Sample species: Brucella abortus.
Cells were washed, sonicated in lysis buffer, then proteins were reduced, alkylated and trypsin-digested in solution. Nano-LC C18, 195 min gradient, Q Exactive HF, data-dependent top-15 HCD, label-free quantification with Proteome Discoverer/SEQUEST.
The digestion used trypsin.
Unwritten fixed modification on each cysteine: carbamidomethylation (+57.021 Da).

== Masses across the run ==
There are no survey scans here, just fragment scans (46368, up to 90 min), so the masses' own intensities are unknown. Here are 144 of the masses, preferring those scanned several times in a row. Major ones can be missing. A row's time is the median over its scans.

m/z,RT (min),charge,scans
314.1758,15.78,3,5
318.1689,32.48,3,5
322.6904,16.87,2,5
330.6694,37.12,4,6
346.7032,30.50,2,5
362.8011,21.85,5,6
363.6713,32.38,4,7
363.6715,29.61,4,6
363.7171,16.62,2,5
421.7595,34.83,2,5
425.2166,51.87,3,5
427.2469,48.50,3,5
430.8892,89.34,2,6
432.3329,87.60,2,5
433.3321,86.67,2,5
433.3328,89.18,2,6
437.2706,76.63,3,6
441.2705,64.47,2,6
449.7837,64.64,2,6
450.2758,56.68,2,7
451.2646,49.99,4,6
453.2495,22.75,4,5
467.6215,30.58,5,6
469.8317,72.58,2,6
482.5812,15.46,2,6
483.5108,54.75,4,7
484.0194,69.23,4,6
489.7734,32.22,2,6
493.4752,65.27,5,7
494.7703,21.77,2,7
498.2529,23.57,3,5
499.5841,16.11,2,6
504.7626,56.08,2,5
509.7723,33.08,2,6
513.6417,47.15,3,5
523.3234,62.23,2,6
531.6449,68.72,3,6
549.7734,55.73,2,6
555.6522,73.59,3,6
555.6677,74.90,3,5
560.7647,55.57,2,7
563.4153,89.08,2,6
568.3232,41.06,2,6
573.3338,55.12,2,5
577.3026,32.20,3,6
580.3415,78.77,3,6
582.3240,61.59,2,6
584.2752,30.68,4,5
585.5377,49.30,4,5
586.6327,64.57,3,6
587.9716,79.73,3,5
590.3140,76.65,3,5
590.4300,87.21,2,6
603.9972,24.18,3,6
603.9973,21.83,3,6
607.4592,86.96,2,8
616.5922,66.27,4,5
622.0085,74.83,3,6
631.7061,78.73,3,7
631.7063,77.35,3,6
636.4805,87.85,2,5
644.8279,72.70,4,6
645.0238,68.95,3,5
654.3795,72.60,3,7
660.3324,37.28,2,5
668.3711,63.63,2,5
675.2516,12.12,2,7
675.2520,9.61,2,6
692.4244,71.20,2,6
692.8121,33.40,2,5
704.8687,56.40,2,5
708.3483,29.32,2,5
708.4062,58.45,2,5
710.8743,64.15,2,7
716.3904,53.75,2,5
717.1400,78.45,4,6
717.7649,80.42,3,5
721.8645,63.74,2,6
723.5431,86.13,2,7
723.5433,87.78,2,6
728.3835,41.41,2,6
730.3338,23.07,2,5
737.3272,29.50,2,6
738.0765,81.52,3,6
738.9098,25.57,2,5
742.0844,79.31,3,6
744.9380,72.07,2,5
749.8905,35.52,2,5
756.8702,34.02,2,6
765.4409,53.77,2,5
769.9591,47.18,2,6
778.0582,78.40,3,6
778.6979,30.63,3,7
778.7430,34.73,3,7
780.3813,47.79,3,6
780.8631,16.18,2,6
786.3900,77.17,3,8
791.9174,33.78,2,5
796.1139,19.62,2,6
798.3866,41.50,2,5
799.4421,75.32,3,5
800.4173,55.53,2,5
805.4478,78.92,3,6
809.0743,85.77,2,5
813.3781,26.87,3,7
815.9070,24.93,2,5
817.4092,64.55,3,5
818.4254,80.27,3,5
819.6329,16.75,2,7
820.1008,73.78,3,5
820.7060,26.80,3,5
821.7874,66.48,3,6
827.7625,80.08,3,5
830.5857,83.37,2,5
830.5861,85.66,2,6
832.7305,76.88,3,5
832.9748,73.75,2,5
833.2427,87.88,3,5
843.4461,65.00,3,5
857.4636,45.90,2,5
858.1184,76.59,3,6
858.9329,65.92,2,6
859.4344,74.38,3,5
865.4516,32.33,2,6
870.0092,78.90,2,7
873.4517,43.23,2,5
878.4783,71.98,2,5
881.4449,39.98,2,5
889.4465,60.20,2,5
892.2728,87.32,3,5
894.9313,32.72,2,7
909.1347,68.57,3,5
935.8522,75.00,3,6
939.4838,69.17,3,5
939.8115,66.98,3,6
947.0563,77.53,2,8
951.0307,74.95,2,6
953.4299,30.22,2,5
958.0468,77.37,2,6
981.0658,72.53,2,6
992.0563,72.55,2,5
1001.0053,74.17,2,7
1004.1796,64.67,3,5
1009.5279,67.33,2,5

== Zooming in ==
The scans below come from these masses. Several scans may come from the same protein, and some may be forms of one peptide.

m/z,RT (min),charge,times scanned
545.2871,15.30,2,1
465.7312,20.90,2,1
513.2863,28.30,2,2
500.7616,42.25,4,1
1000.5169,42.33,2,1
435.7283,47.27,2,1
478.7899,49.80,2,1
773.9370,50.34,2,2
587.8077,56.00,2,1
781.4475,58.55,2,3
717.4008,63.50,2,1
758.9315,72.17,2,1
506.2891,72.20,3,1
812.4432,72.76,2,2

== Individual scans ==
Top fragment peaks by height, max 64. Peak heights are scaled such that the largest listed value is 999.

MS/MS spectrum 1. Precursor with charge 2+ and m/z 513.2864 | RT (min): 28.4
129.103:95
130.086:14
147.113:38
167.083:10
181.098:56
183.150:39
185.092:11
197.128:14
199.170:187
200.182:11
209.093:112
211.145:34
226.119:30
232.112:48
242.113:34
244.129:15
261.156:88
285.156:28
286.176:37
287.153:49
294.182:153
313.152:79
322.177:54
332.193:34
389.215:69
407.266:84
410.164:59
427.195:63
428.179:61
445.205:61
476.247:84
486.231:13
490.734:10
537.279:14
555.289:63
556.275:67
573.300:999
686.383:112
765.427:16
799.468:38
Peptide call: EPIIPSGANK
Reliability: 0.99
Alternatives: none close
From: NADH-quinone oxidoreductase subunit H (nuoH, Q57DU4)
Marked peaks: {"129.103": "y1-H2O", "130.086": "y1-NH3", "147.113": "y1", "167.083": "PS-H2O internal", "183.150": "PI-CO internal", "185.092": "PS internal", "209.093": "b2-H2O", "211.145": "PI internal", "242.113": "PSG internal", "244.129": "y2-NH3", "261.156": "y2", "287.153": "y6²⁺", "313.152": "PSGA internal", "322.177": "b3-H2O", "332.193": "y3", "389.215": "y4", "427.195": "PSGAN internal", "476.247": "y5", "555.289": "y6-H2O", "556.275": "y6-NH3", "573.300": "y6", "686.383": "y7", "799.468": "y8"}

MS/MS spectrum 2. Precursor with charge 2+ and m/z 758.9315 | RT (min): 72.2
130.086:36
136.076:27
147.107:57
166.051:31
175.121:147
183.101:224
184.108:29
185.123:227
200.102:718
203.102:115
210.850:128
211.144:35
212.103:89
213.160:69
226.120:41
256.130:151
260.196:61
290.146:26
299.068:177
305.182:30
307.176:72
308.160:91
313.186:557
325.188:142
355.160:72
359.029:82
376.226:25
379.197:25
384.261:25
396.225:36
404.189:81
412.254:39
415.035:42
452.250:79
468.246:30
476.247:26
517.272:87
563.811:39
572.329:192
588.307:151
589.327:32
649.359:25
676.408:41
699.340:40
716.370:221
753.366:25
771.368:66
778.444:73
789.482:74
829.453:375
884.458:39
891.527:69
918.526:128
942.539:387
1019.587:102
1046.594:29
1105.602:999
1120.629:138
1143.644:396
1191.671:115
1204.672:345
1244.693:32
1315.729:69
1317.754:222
Peptide call: AQLVYLLQALNDR
Reliability: 0.99
Alternatives: none close
From: Probable septum site-determining protein MinC (minC, Q577D3)
Marked peaks: {"136.076": "imm Y", "175.121": "y1", "200.102": "b2", "213.160": "LV internal", "290.146": "y2", "313.186": "b3", "376.226": "LVY internal", "384.261": "a4", "404.189": "y3", "412.254": "b4", "517.272": "y4", "588.307": "y5", "699.340": "y6-NH3", "716.370": "y6", "829.453": "y7", "942.539": "y8", "1105.602": "y9", "1204.672": "y10", "1317.754": "y11"}
Probable co-eluting peptide: NPLATGAIAAAIFGTK, 2+, precursor 758.43. Ions: b2 212.103, y3 305.182, b3 325.188, b4 396.225, y4 452.250, y8 778.444, y9 891.527, y11 1019.587, y13 1191.671

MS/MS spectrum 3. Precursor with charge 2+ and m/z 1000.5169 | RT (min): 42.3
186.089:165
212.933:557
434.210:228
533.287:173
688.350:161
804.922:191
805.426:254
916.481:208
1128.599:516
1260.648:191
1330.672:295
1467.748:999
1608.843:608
Peptide call: APGHAVHAMPSMVITEPVR
Reliability: 0.90
Alternatives: none close
From: Probable septum site-determining protein MinC (minC, Q577D3)
Marked peaks: {"434.210": "b5", "533.287": "b6", "916.481": "y17²⁺", "1128.599": "y10", "1330.672": "y12", "1467.748": "y13"}

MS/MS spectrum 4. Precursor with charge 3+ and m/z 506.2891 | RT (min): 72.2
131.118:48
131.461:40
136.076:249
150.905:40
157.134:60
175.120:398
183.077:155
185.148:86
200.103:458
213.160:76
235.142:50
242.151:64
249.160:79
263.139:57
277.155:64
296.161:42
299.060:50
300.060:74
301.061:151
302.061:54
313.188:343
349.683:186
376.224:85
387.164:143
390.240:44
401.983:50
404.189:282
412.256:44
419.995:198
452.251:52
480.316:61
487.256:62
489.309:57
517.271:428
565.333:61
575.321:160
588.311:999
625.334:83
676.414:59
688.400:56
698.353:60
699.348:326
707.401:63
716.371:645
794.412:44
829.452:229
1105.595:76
Same neutral mass as scan 2, in a different charge state and at about the same time. Shared peaks include scan 2's b4, y1, y3, y4, y5, y6, y7 and y9.
Peptide call: AQLVYLLQALNDR
Reliability: 0.99
Alternatives: none close
From: Probable septum site-determining protein MinC (minC, Q577D3)
Marked peaks: {"136.076": "imm Y", "175.120": "y1", "183.077": "b2-NH3", "200.103": "b2", "213.160": "LV internal", "235.142": "VY-CO internal", "242.151": "QL internal", "249.160": "YL-CO internal", "263.139": "VY internal", "277.155": "YL internal", "296.161": "b3-NH3", "313.188": "b3", "349.683": "y6-H2O²⁺", "376.224": "LVY internal", "387.164": "y3-NH3", "390.240": "YLL internal", "404.189": "y3", "412.256": "b4", "489.309": "LVYL internal", "517.271": "y4", "575.321": "b5", "588.311": "y5", "688.400": "b6", "698.353": "y6-H2O", "699.348": "y6-NH3", "716.371": "y6", "829.452": "y7", "1105.595": "y9"}

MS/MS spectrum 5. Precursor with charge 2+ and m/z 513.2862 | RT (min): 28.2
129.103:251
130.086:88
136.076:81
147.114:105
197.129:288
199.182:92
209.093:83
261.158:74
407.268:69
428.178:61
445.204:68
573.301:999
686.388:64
Same precursor as scan 1 and at about the same time. Recurring here: scan 1's y1, y2, y6 and y7.
Peptide call: EPIIPSGANK
Reliability: 0.90
Alternatives: none close
From: NADH-quinone oxidoreductase subunit H (nuoH, Q57DU4)
Marked peaks: {"129.103": "y1-H2O", "130.086": "y1-NH3", "147.114": "y1", "209.093": "b2-H2O", "261.158": "y2", "573.301": "y6", "686.388": "y7"}

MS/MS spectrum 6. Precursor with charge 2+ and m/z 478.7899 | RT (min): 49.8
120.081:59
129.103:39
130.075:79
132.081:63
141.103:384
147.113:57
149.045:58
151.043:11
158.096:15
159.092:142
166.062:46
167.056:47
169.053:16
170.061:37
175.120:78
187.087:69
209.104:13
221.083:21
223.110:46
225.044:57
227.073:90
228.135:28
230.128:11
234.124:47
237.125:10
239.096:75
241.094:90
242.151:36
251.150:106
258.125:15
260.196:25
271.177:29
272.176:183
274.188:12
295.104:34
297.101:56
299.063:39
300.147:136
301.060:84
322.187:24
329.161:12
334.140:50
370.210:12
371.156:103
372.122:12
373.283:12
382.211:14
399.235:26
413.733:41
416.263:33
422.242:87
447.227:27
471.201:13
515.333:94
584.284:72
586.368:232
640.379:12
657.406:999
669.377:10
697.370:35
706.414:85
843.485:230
Peptide call: IWAAVQLR
Reliability: 0.99
Alternatives: none close
From: NADH-quinone oxidoreductase subunit H (nuoH, Q57DU4)
Marked peaks: {"159.092": "imm W", "175.120": "y1", "228.135": "VQ internal", "230.128": "WA-CO internal", "242.151": "QL internal", "258.125": "WA internal", "271.177": "y2-NH3", "272.176": "a2", "329.161": "WAA internal", "370.210": "AAVQ internal", "399.235": "y3-NH3", "413.733": "y7-NH3²⁺", "416.263": "y3", "422.242": "y7²⁺", "515.333": "y4", "586.368": "y5", "640.379": "y6-NH3", "657.406": "y6", "669.377": "b6", "843.485": "y7"}
Probable co-eluting peptide: LHAFDLLK, 2+, precursor 478.78. Ions: y1 147.113, b2 251.150, y2 260.196, b3 322.187, y3 373.283, b5 584.284, b6 697.370, y6 706.414

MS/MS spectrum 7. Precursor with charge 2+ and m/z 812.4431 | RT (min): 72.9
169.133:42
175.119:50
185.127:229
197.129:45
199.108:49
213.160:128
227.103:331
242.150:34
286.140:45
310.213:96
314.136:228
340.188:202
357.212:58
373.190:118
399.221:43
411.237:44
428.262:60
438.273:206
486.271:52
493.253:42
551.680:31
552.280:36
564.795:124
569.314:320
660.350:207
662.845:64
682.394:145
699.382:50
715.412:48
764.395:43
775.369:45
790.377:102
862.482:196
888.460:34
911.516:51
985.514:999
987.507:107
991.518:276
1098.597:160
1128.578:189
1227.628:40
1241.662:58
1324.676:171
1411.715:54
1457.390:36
Peptide call: VLSPELPLDGWLER
Reliability: 0.99
Alternatives: none close
From: Probable septum site-determining protein MinC (minC, Q577D3)
Marked peaks: {"175.119": "y1", "213.160": "b2", "286.140": "LDG internal", "314.136": "SPE internal", "340.188": "PEL internal", "493.253": "y8²⁺", "660.350": "y5", "662.845": "y11²⁺", "775.369": "y6", "888.460": "y7", "985.514": "y8", "1098.597": "y9", "1227.628": "y10", "1324.676": "y11", "1411.715": "y12"}

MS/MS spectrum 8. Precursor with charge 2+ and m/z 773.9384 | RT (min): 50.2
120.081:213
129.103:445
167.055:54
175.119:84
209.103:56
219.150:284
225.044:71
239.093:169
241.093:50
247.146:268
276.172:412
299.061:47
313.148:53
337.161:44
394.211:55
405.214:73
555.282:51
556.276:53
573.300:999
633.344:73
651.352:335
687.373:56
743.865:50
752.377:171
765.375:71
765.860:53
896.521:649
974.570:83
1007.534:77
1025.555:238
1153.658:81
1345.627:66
Peptide call: FVFKEPIIPSGANK
Reliability: 0.90
Alternatives: none close
From: NADH-quinone oxidoreductase subunit H (nuoH, Q57DU4)
Marked peaks: {"120.081": "imm F", "129.103": "y1-H2O", "219.150": "a2", "247.146": "b2", "276.172": "FK internal", "313.148": "PSGA internal", "394.211": "b3", "405.214": "FKE internal", "555.282": "y6-H2O", "556.276": "y6-NH3", "573.300": "y6", "633.344": "b5-H2O", "651.352": "b5", "896.521": "y9", "974.570": "b8", "1025.555": "y10", "1153.658": "y11"}

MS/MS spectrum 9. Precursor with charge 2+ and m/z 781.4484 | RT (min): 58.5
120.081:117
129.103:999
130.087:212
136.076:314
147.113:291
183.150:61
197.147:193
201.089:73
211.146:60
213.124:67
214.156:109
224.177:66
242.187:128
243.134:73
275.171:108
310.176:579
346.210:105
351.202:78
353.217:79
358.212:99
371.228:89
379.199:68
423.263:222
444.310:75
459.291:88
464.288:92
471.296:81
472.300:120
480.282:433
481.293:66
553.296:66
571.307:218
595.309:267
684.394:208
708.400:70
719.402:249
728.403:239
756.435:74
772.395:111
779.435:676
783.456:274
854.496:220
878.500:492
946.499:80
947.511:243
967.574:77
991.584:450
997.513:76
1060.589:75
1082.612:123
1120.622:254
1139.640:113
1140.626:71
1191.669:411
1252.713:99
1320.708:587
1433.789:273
Peptide call: KLEAELVAIDGLYK
Reliability: 0.99
Alternatives: none close
From: Probable septum site-determining protein MinC (minC, Q577D3)
Marked peaks: {"129.103": "y1-H2O", "130.087": "y1-NH3", "136.076": "imm Y", "147.113": "y1", "201.089": "EA internal", "224.177": "b2-H2O", "242.187": "b2", "243.134": "LE internal", "310.176": "y2", "353.217": "b3-H2O", "371.228": "b3", "423.263": "y3", "480.282": "y4", "553.296": "b5-H2O", "571.307": "b5", "595.309": "y5", "684.394": "b6", "708.400": "y6", "779.435": "y7", "783.456": "b7", "854.496": "b8", "878.500": "y8", "967.574": "b9", "991.584": "y9", "1082.612": "b10", "1120.622": "y10", "1139.640": "b11", "1191.669": "y11", "1252.713": "b12", "1320.708": "y12", "1433.789": "y13"}

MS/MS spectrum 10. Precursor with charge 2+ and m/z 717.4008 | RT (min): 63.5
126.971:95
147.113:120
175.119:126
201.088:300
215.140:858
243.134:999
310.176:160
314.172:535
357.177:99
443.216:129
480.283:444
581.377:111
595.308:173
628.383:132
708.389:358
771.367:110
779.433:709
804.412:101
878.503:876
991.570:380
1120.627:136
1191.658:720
Against scan 9, the neutral mass is about 128.10 Da lighter. Recurring here: scan 9's y4, y5, y6, y7, y8, y9, y10 and y11. Shifted by that mass: that scan's b3 to 243.134 (b2 here), b5 to 443.216 (b4 here).
Peptide call: LEAELVAIDGLYK
Reliability: 0.99
Alternatives: none close
From: Probable septum site-determining protein MinC (minC, Q577D3)
Marked peaks: {"147.113": "y1", "201.088": "EA internal", "215.140": "a2", "243.134": "b2", "310.176": "y2", "314.172": "b3", "357.177": "AIDG internal", "443.216": "b4", "480.283": "y4", "595.308": "y5", "708.389": "y6", "779.433": "y7", "878.503": "y8", "991.570": "y9", "1120.627": "y10", "1191.658": "y11"}

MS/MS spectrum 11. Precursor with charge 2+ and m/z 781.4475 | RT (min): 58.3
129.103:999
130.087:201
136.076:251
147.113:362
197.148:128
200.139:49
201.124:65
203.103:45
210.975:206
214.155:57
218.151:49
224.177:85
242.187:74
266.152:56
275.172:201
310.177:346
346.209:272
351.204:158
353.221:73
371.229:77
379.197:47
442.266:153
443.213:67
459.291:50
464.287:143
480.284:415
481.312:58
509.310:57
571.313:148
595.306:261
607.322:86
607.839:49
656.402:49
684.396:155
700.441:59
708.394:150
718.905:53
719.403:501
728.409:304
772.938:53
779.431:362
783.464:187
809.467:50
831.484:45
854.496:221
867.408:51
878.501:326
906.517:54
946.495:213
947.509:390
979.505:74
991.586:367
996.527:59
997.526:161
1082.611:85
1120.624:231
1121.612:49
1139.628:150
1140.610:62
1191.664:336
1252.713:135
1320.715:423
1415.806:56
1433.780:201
Same precursor as scan 9 and at about the same time. Recurring here: that scan's y6, y7, y8, y9, y10, y11, y12 and y13.
Peptide call: KLEAELVAIDGLYK
Reliability: 0.99
Alternatives: none close
From: Probable septum site-determining protein MinC (minC, Q577D3)
Marked peaks: {"129.103": "y1-H2O", "130.087": "y1-NH3", "136.076": "imm Y", "147.113": "y1", "224.177": "b2-H2O", "242.187": "b2", "310.177": "y2", "353.221": "b3-H2O", "371.229": "b3", "442.266": "b4", "443.213": "LEAE internal", "480.284": "y4", "571.313": "b5", "595.306": "y5", "656.402": "a6", "684.396": "b6", "708.394": "y6", "772.938": "precursor-NH3²⁺", "779.431": "y7", "783.464": "b7", "854.496": "b8", "878.501": "y8", "991.586": "y9", "1082.611": "b10", "1120.624": "y10", "1121.612": "b11-H2O", "1139.628": "b11", "1191.664": "y11", "1252.713": "b12", "1320.715": "y12", "1433.780": "y13"}

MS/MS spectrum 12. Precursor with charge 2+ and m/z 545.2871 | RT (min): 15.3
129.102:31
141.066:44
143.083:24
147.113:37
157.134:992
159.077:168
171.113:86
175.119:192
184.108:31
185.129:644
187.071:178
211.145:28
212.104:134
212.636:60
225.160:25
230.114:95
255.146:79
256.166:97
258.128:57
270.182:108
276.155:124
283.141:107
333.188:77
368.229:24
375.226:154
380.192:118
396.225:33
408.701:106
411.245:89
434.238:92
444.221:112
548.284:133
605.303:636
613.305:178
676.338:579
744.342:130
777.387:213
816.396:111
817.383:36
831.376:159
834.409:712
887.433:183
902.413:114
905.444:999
Peptide call: ALAGTAGNTSAR
Reliability: 0.99
Alternatives: none close
From: Probable septum site-determining protein MinC (minC, Q577D3)
Marked peaks: {"141.066": "GT-H2O internal", "157.134": "a2", "159.077": "GT internal", "175.119": "y1", "185.129": "b2", "212.104": "AGT-H2O internal", "230.114": "AGT internal", "256.166": "b3", "333.188": "y3", "380.192": "y8-H2O²⁺", "396.225": "b5-H2O", "408.701": "y9-H2O²⁺", "434.238": "y4", "444.221": "y10-H2O²⁺", "548.284": "y5", "605.303": "y6", "676.338": "y7", "777.387": "y8", "816.396": "y9-H2O", "817.383": "y9-NH3", "834.409": "y9", "887.433": "y10-H2O", "905.444": "y10"}
Probable co-eluting peptide: GEASMSDVHR, 2+, precursor 544.74. Ions: b2 187.071, y3 411.245, y5 613.305, y6 744.342, y7 831.376, y8 902.413

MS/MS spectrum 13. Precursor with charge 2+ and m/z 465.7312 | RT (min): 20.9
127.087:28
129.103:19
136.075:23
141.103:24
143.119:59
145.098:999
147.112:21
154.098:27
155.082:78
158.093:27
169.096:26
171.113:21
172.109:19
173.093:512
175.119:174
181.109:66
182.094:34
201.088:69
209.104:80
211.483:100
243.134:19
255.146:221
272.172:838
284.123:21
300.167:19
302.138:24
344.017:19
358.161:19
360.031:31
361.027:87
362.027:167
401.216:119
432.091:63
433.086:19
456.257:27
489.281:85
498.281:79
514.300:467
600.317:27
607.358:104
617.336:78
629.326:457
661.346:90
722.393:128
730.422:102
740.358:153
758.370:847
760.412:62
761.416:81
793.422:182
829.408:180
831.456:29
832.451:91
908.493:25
Peptide call: TAEDLEPR
Reliability: 0.99
Alternatives: none close
From: Probable septum site-determining protein MinC (minC, Q577D3)
Marked peaks: {"145.098": "a2", "155.082": "b2-H2O", "158.093": "y1-NH3", "173.093": "b2", "175.119": "y1", "201.088": "AE internal", "243.134": "LE internal", "255.146": "y2-NH3", "272.172": "y2", "284.123": "b3-H2O", "302.138": "b3", "358.161": "EDL internal", "401.216": "y3", "514.300": "y4", "629.326": "y5", "740.358": "y6-H2O", "758.370": "y6", "829.408": "y7"}

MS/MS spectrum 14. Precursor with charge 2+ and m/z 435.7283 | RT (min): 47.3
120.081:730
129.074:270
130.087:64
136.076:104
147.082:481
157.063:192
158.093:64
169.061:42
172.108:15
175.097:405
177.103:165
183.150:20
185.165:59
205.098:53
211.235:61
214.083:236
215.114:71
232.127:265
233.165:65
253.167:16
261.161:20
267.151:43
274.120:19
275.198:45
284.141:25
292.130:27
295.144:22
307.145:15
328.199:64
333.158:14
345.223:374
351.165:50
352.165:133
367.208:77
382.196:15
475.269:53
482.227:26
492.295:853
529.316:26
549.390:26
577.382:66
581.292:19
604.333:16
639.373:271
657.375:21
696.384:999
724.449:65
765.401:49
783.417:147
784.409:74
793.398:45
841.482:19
Peptide call: SSGFFLGR
Reliability: 0.99
Alternatives: none close
From: Probable septum site-determining protein MinC (minC, Q577D3)
Marked peaks: {"120.081": "imm F", "157.063": "b2-H2O", "158.093": "y1-NH3", "177.103": "GF-CO internal", "205.098": "GF internal", "214.083": "b3-H2O", "215.114": "y2-NH3", "233.165": "FL-CO internal", "261.161": "FL internal", "267.151": "FF-CO internal", "274.120": "SGF-H2O internal", "292.130": "SGF internal", "295.144": "FF internal", "328.199": "y3-NH3", "345.223": "y3", "352.165": "GFF internal", "475.269": "y4-NH3", "492.295": "y4", "639.373": "y5", "696.384": "y6", "765.401": "y7-H2O", "783.417": "y7"}

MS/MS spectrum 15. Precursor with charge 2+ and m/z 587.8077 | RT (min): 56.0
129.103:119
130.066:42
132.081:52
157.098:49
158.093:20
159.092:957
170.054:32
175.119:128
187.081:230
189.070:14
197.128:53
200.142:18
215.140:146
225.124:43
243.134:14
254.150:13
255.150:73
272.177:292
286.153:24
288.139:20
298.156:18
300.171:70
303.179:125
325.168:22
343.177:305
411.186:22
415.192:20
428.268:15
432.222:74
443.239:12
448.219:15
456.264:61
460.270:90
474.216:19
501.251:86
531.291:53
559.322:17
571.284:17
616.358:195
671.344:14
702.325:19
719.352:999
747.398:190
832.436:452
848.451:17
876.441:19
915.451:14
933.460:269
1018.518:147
Peptide call: GVWIMGVEGAR
Reliability: 0.99
Alternatives: none close
From: Probable septum site-determining protein MinC (minC, Q577D3)
Marked peaks: {"129.103": "a2", "157.098": "b2", "158.093": "y1-NH3", "159.092": "imm W", "175.119": "y1", "189.070": "MG internal", "272.177": "WI-CO internal", "286.153": "y3-NH3", "288.139": "MGV internal", "300.171": "WI internal", "303.179": "y3", "325.168": "b3-H2O", "343.177": "b3", "415.192": "y4-NH3", "428.268": "a4", "432.222": "y4", "456.264": "b4", "501.251": "y9-NH3²⁺", "531.291": "y5", "571.284": "y6-NH3", "702.325": "y7-NH3", "719.352": "y7", "832.436": "y8", "1018.518": "y9"}

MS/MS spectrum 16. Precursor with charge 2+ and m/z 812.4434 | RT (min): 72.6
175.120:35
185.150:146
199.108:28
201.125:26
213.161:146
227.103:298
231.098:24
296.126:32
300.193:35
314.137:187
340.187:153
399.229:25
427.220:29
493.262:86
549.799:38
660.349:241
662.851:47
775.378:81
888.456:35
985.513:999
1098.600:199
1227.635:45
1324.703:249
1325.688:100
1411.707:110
The same precursor as scan 7 and at about the same time. Recurring here: scan 7's y7, y8, y8²⁺, y9, y10, y11, y11²⁺ and y12.
Peptide call: VLSPELPLDGWLER
Reliability: 0.99
Alternatives: none close
From: Probable septum site-determining protein MinC (minC, Q577D3)
Marked peaks: {"175.120": "y1", "199.108": "PE-CO internal", "201.125": "LS internal", "213.161": "b2", "227.103": "PE internal", "296.126": "SPE-H2O internal", "300.193": "b3", "314.137": "SPE internal", "340.187": "PEL internal", "427.220": "LSPE internal", "493.262": "y8²⁺", "549.799": "y9²⁺", "660.349": "y5", "662.851": "y11²⁺", "775.378": "y6", "888.456": "y7", "985.513": "y8", "1098.600": "y9", "1227.635": "y10", "1324.703": "y11", "1411.707": "y12"}

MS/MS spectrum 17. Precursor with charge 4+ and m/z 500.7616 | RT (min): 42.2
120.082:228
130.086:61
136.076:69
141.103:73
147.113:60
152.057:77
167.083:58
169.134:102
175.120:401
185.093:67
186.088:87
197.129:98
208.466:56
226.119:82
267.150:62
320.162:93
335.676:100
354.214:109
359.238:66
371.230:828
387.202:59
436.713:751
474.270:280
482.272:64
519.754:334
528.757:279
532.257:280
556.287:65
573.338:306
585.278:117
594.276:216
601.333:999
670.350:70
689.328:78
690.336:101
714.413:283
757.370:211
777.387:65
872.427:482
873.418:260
Peptide call: APGHAVHAMPSMVITEPVR
Reliability: 0.99
Alternatives: none close
From: Probable septum site-determining protein MinC (minC, Q577D3)
Marked peaks: {"141.103": "a2", "167.083": "PS-H2O internal", "169.134": "PV-CO internal", "175.120": "y1", "185.093": "PS internal", "197.129": "PV internal", "226.119": "b3", "267.150": "b6²⁺", "335.676": "b7²⁺", "354.214": "y3-NH3", "436.713": "b9²⁺", "482.272": "y4-H2O", "519.754": "b11-H2O²⁺", "528.757": "b11²⁺", "556.287": "y10-NH3²⁺", "585.278": "b12-H2O²⁺", "594.276": "b12²⁺", "601.333": "y5", "670.350": "b7", "714.413": "y6", "872.427": "b9"}

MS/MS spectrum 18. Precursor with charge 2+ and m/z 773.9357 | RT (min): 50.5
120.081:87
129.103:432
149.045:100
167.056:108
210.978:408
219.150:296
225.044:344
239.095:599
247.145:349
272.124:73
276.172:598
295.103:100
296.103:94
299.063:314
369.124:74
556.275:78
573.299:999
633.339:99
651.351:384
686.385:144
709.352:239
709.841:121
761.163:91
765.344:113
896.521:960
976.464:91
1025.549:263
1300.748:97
Same precursor as scan 8 and at about the same time. Shared peaks include that scan's b2, b5, y6 and y9.
Peptide call: FVFKEPIIPSGANK
Reliability: 0.90
Alternatives: none close
From: NADH-quinone oxidoreductase subunit H (nuoH, Q57DU4)
Marked peaks: {"120.081": "imm F", "129.103": "y1-H2O", "219.150": "a2", "247.145": "b2", "276.172": "FK internal", "556.275": "y6-NH3", "573.299": "y6", "633.339": "b5-H2O", "651.351": "b5", "686.385": "y7", "896.521": "y9"}

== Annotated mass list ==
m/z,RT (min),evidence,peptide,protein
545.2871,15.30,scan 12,ALAGTAGNTSAR,minC
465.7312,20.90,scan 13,TAEDLEPR,minC
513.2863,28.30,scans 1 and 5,EPIIPSGANK,nuoH
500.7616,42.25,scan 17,APGHAVHAMPSMVITEPVR,minC
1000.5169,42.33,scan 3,APGHAVHAMPSMVITEPVR,minC
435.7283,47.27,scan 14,SSGFFLGR,minC
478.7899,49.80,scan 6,IWAAVQLR,nuoH
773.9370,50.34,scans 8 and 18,FVFKEPIIPSGANK,nuoH
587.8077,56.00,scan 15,GVWIMGVEGAR,minC
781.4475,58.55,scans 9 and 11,KLEAELVAIDGLYK,minC
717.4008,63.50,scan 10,LEAELVAIDGLYK,minC
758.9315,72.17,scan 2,AQLVYLLQALNDR,minC
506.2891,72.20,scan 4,AQLVYLLQALNDR,minC
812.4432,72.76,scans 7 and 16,VLSPELPLDGWLER,minC

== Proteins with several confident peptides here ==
- Scans 1, 5, 6, 8 and 18: 3 peptides of NADH-quinone oxidoreductase subunit H (nuoH, Q57DU4). These scans cover residues 40-47 and 68-81 of its 347 residues.
- Scans 2, 3, 4, 7, 9, 10, 11, 12, 13, 14, 15, 16 and 17: 9 peptides of Probable septum site-determining protein MinC (minC, Q577D3). These scans cover residues 27-40, 48-55, 69-92, 137-155, 195-206 and 211-232 of its 253 residues.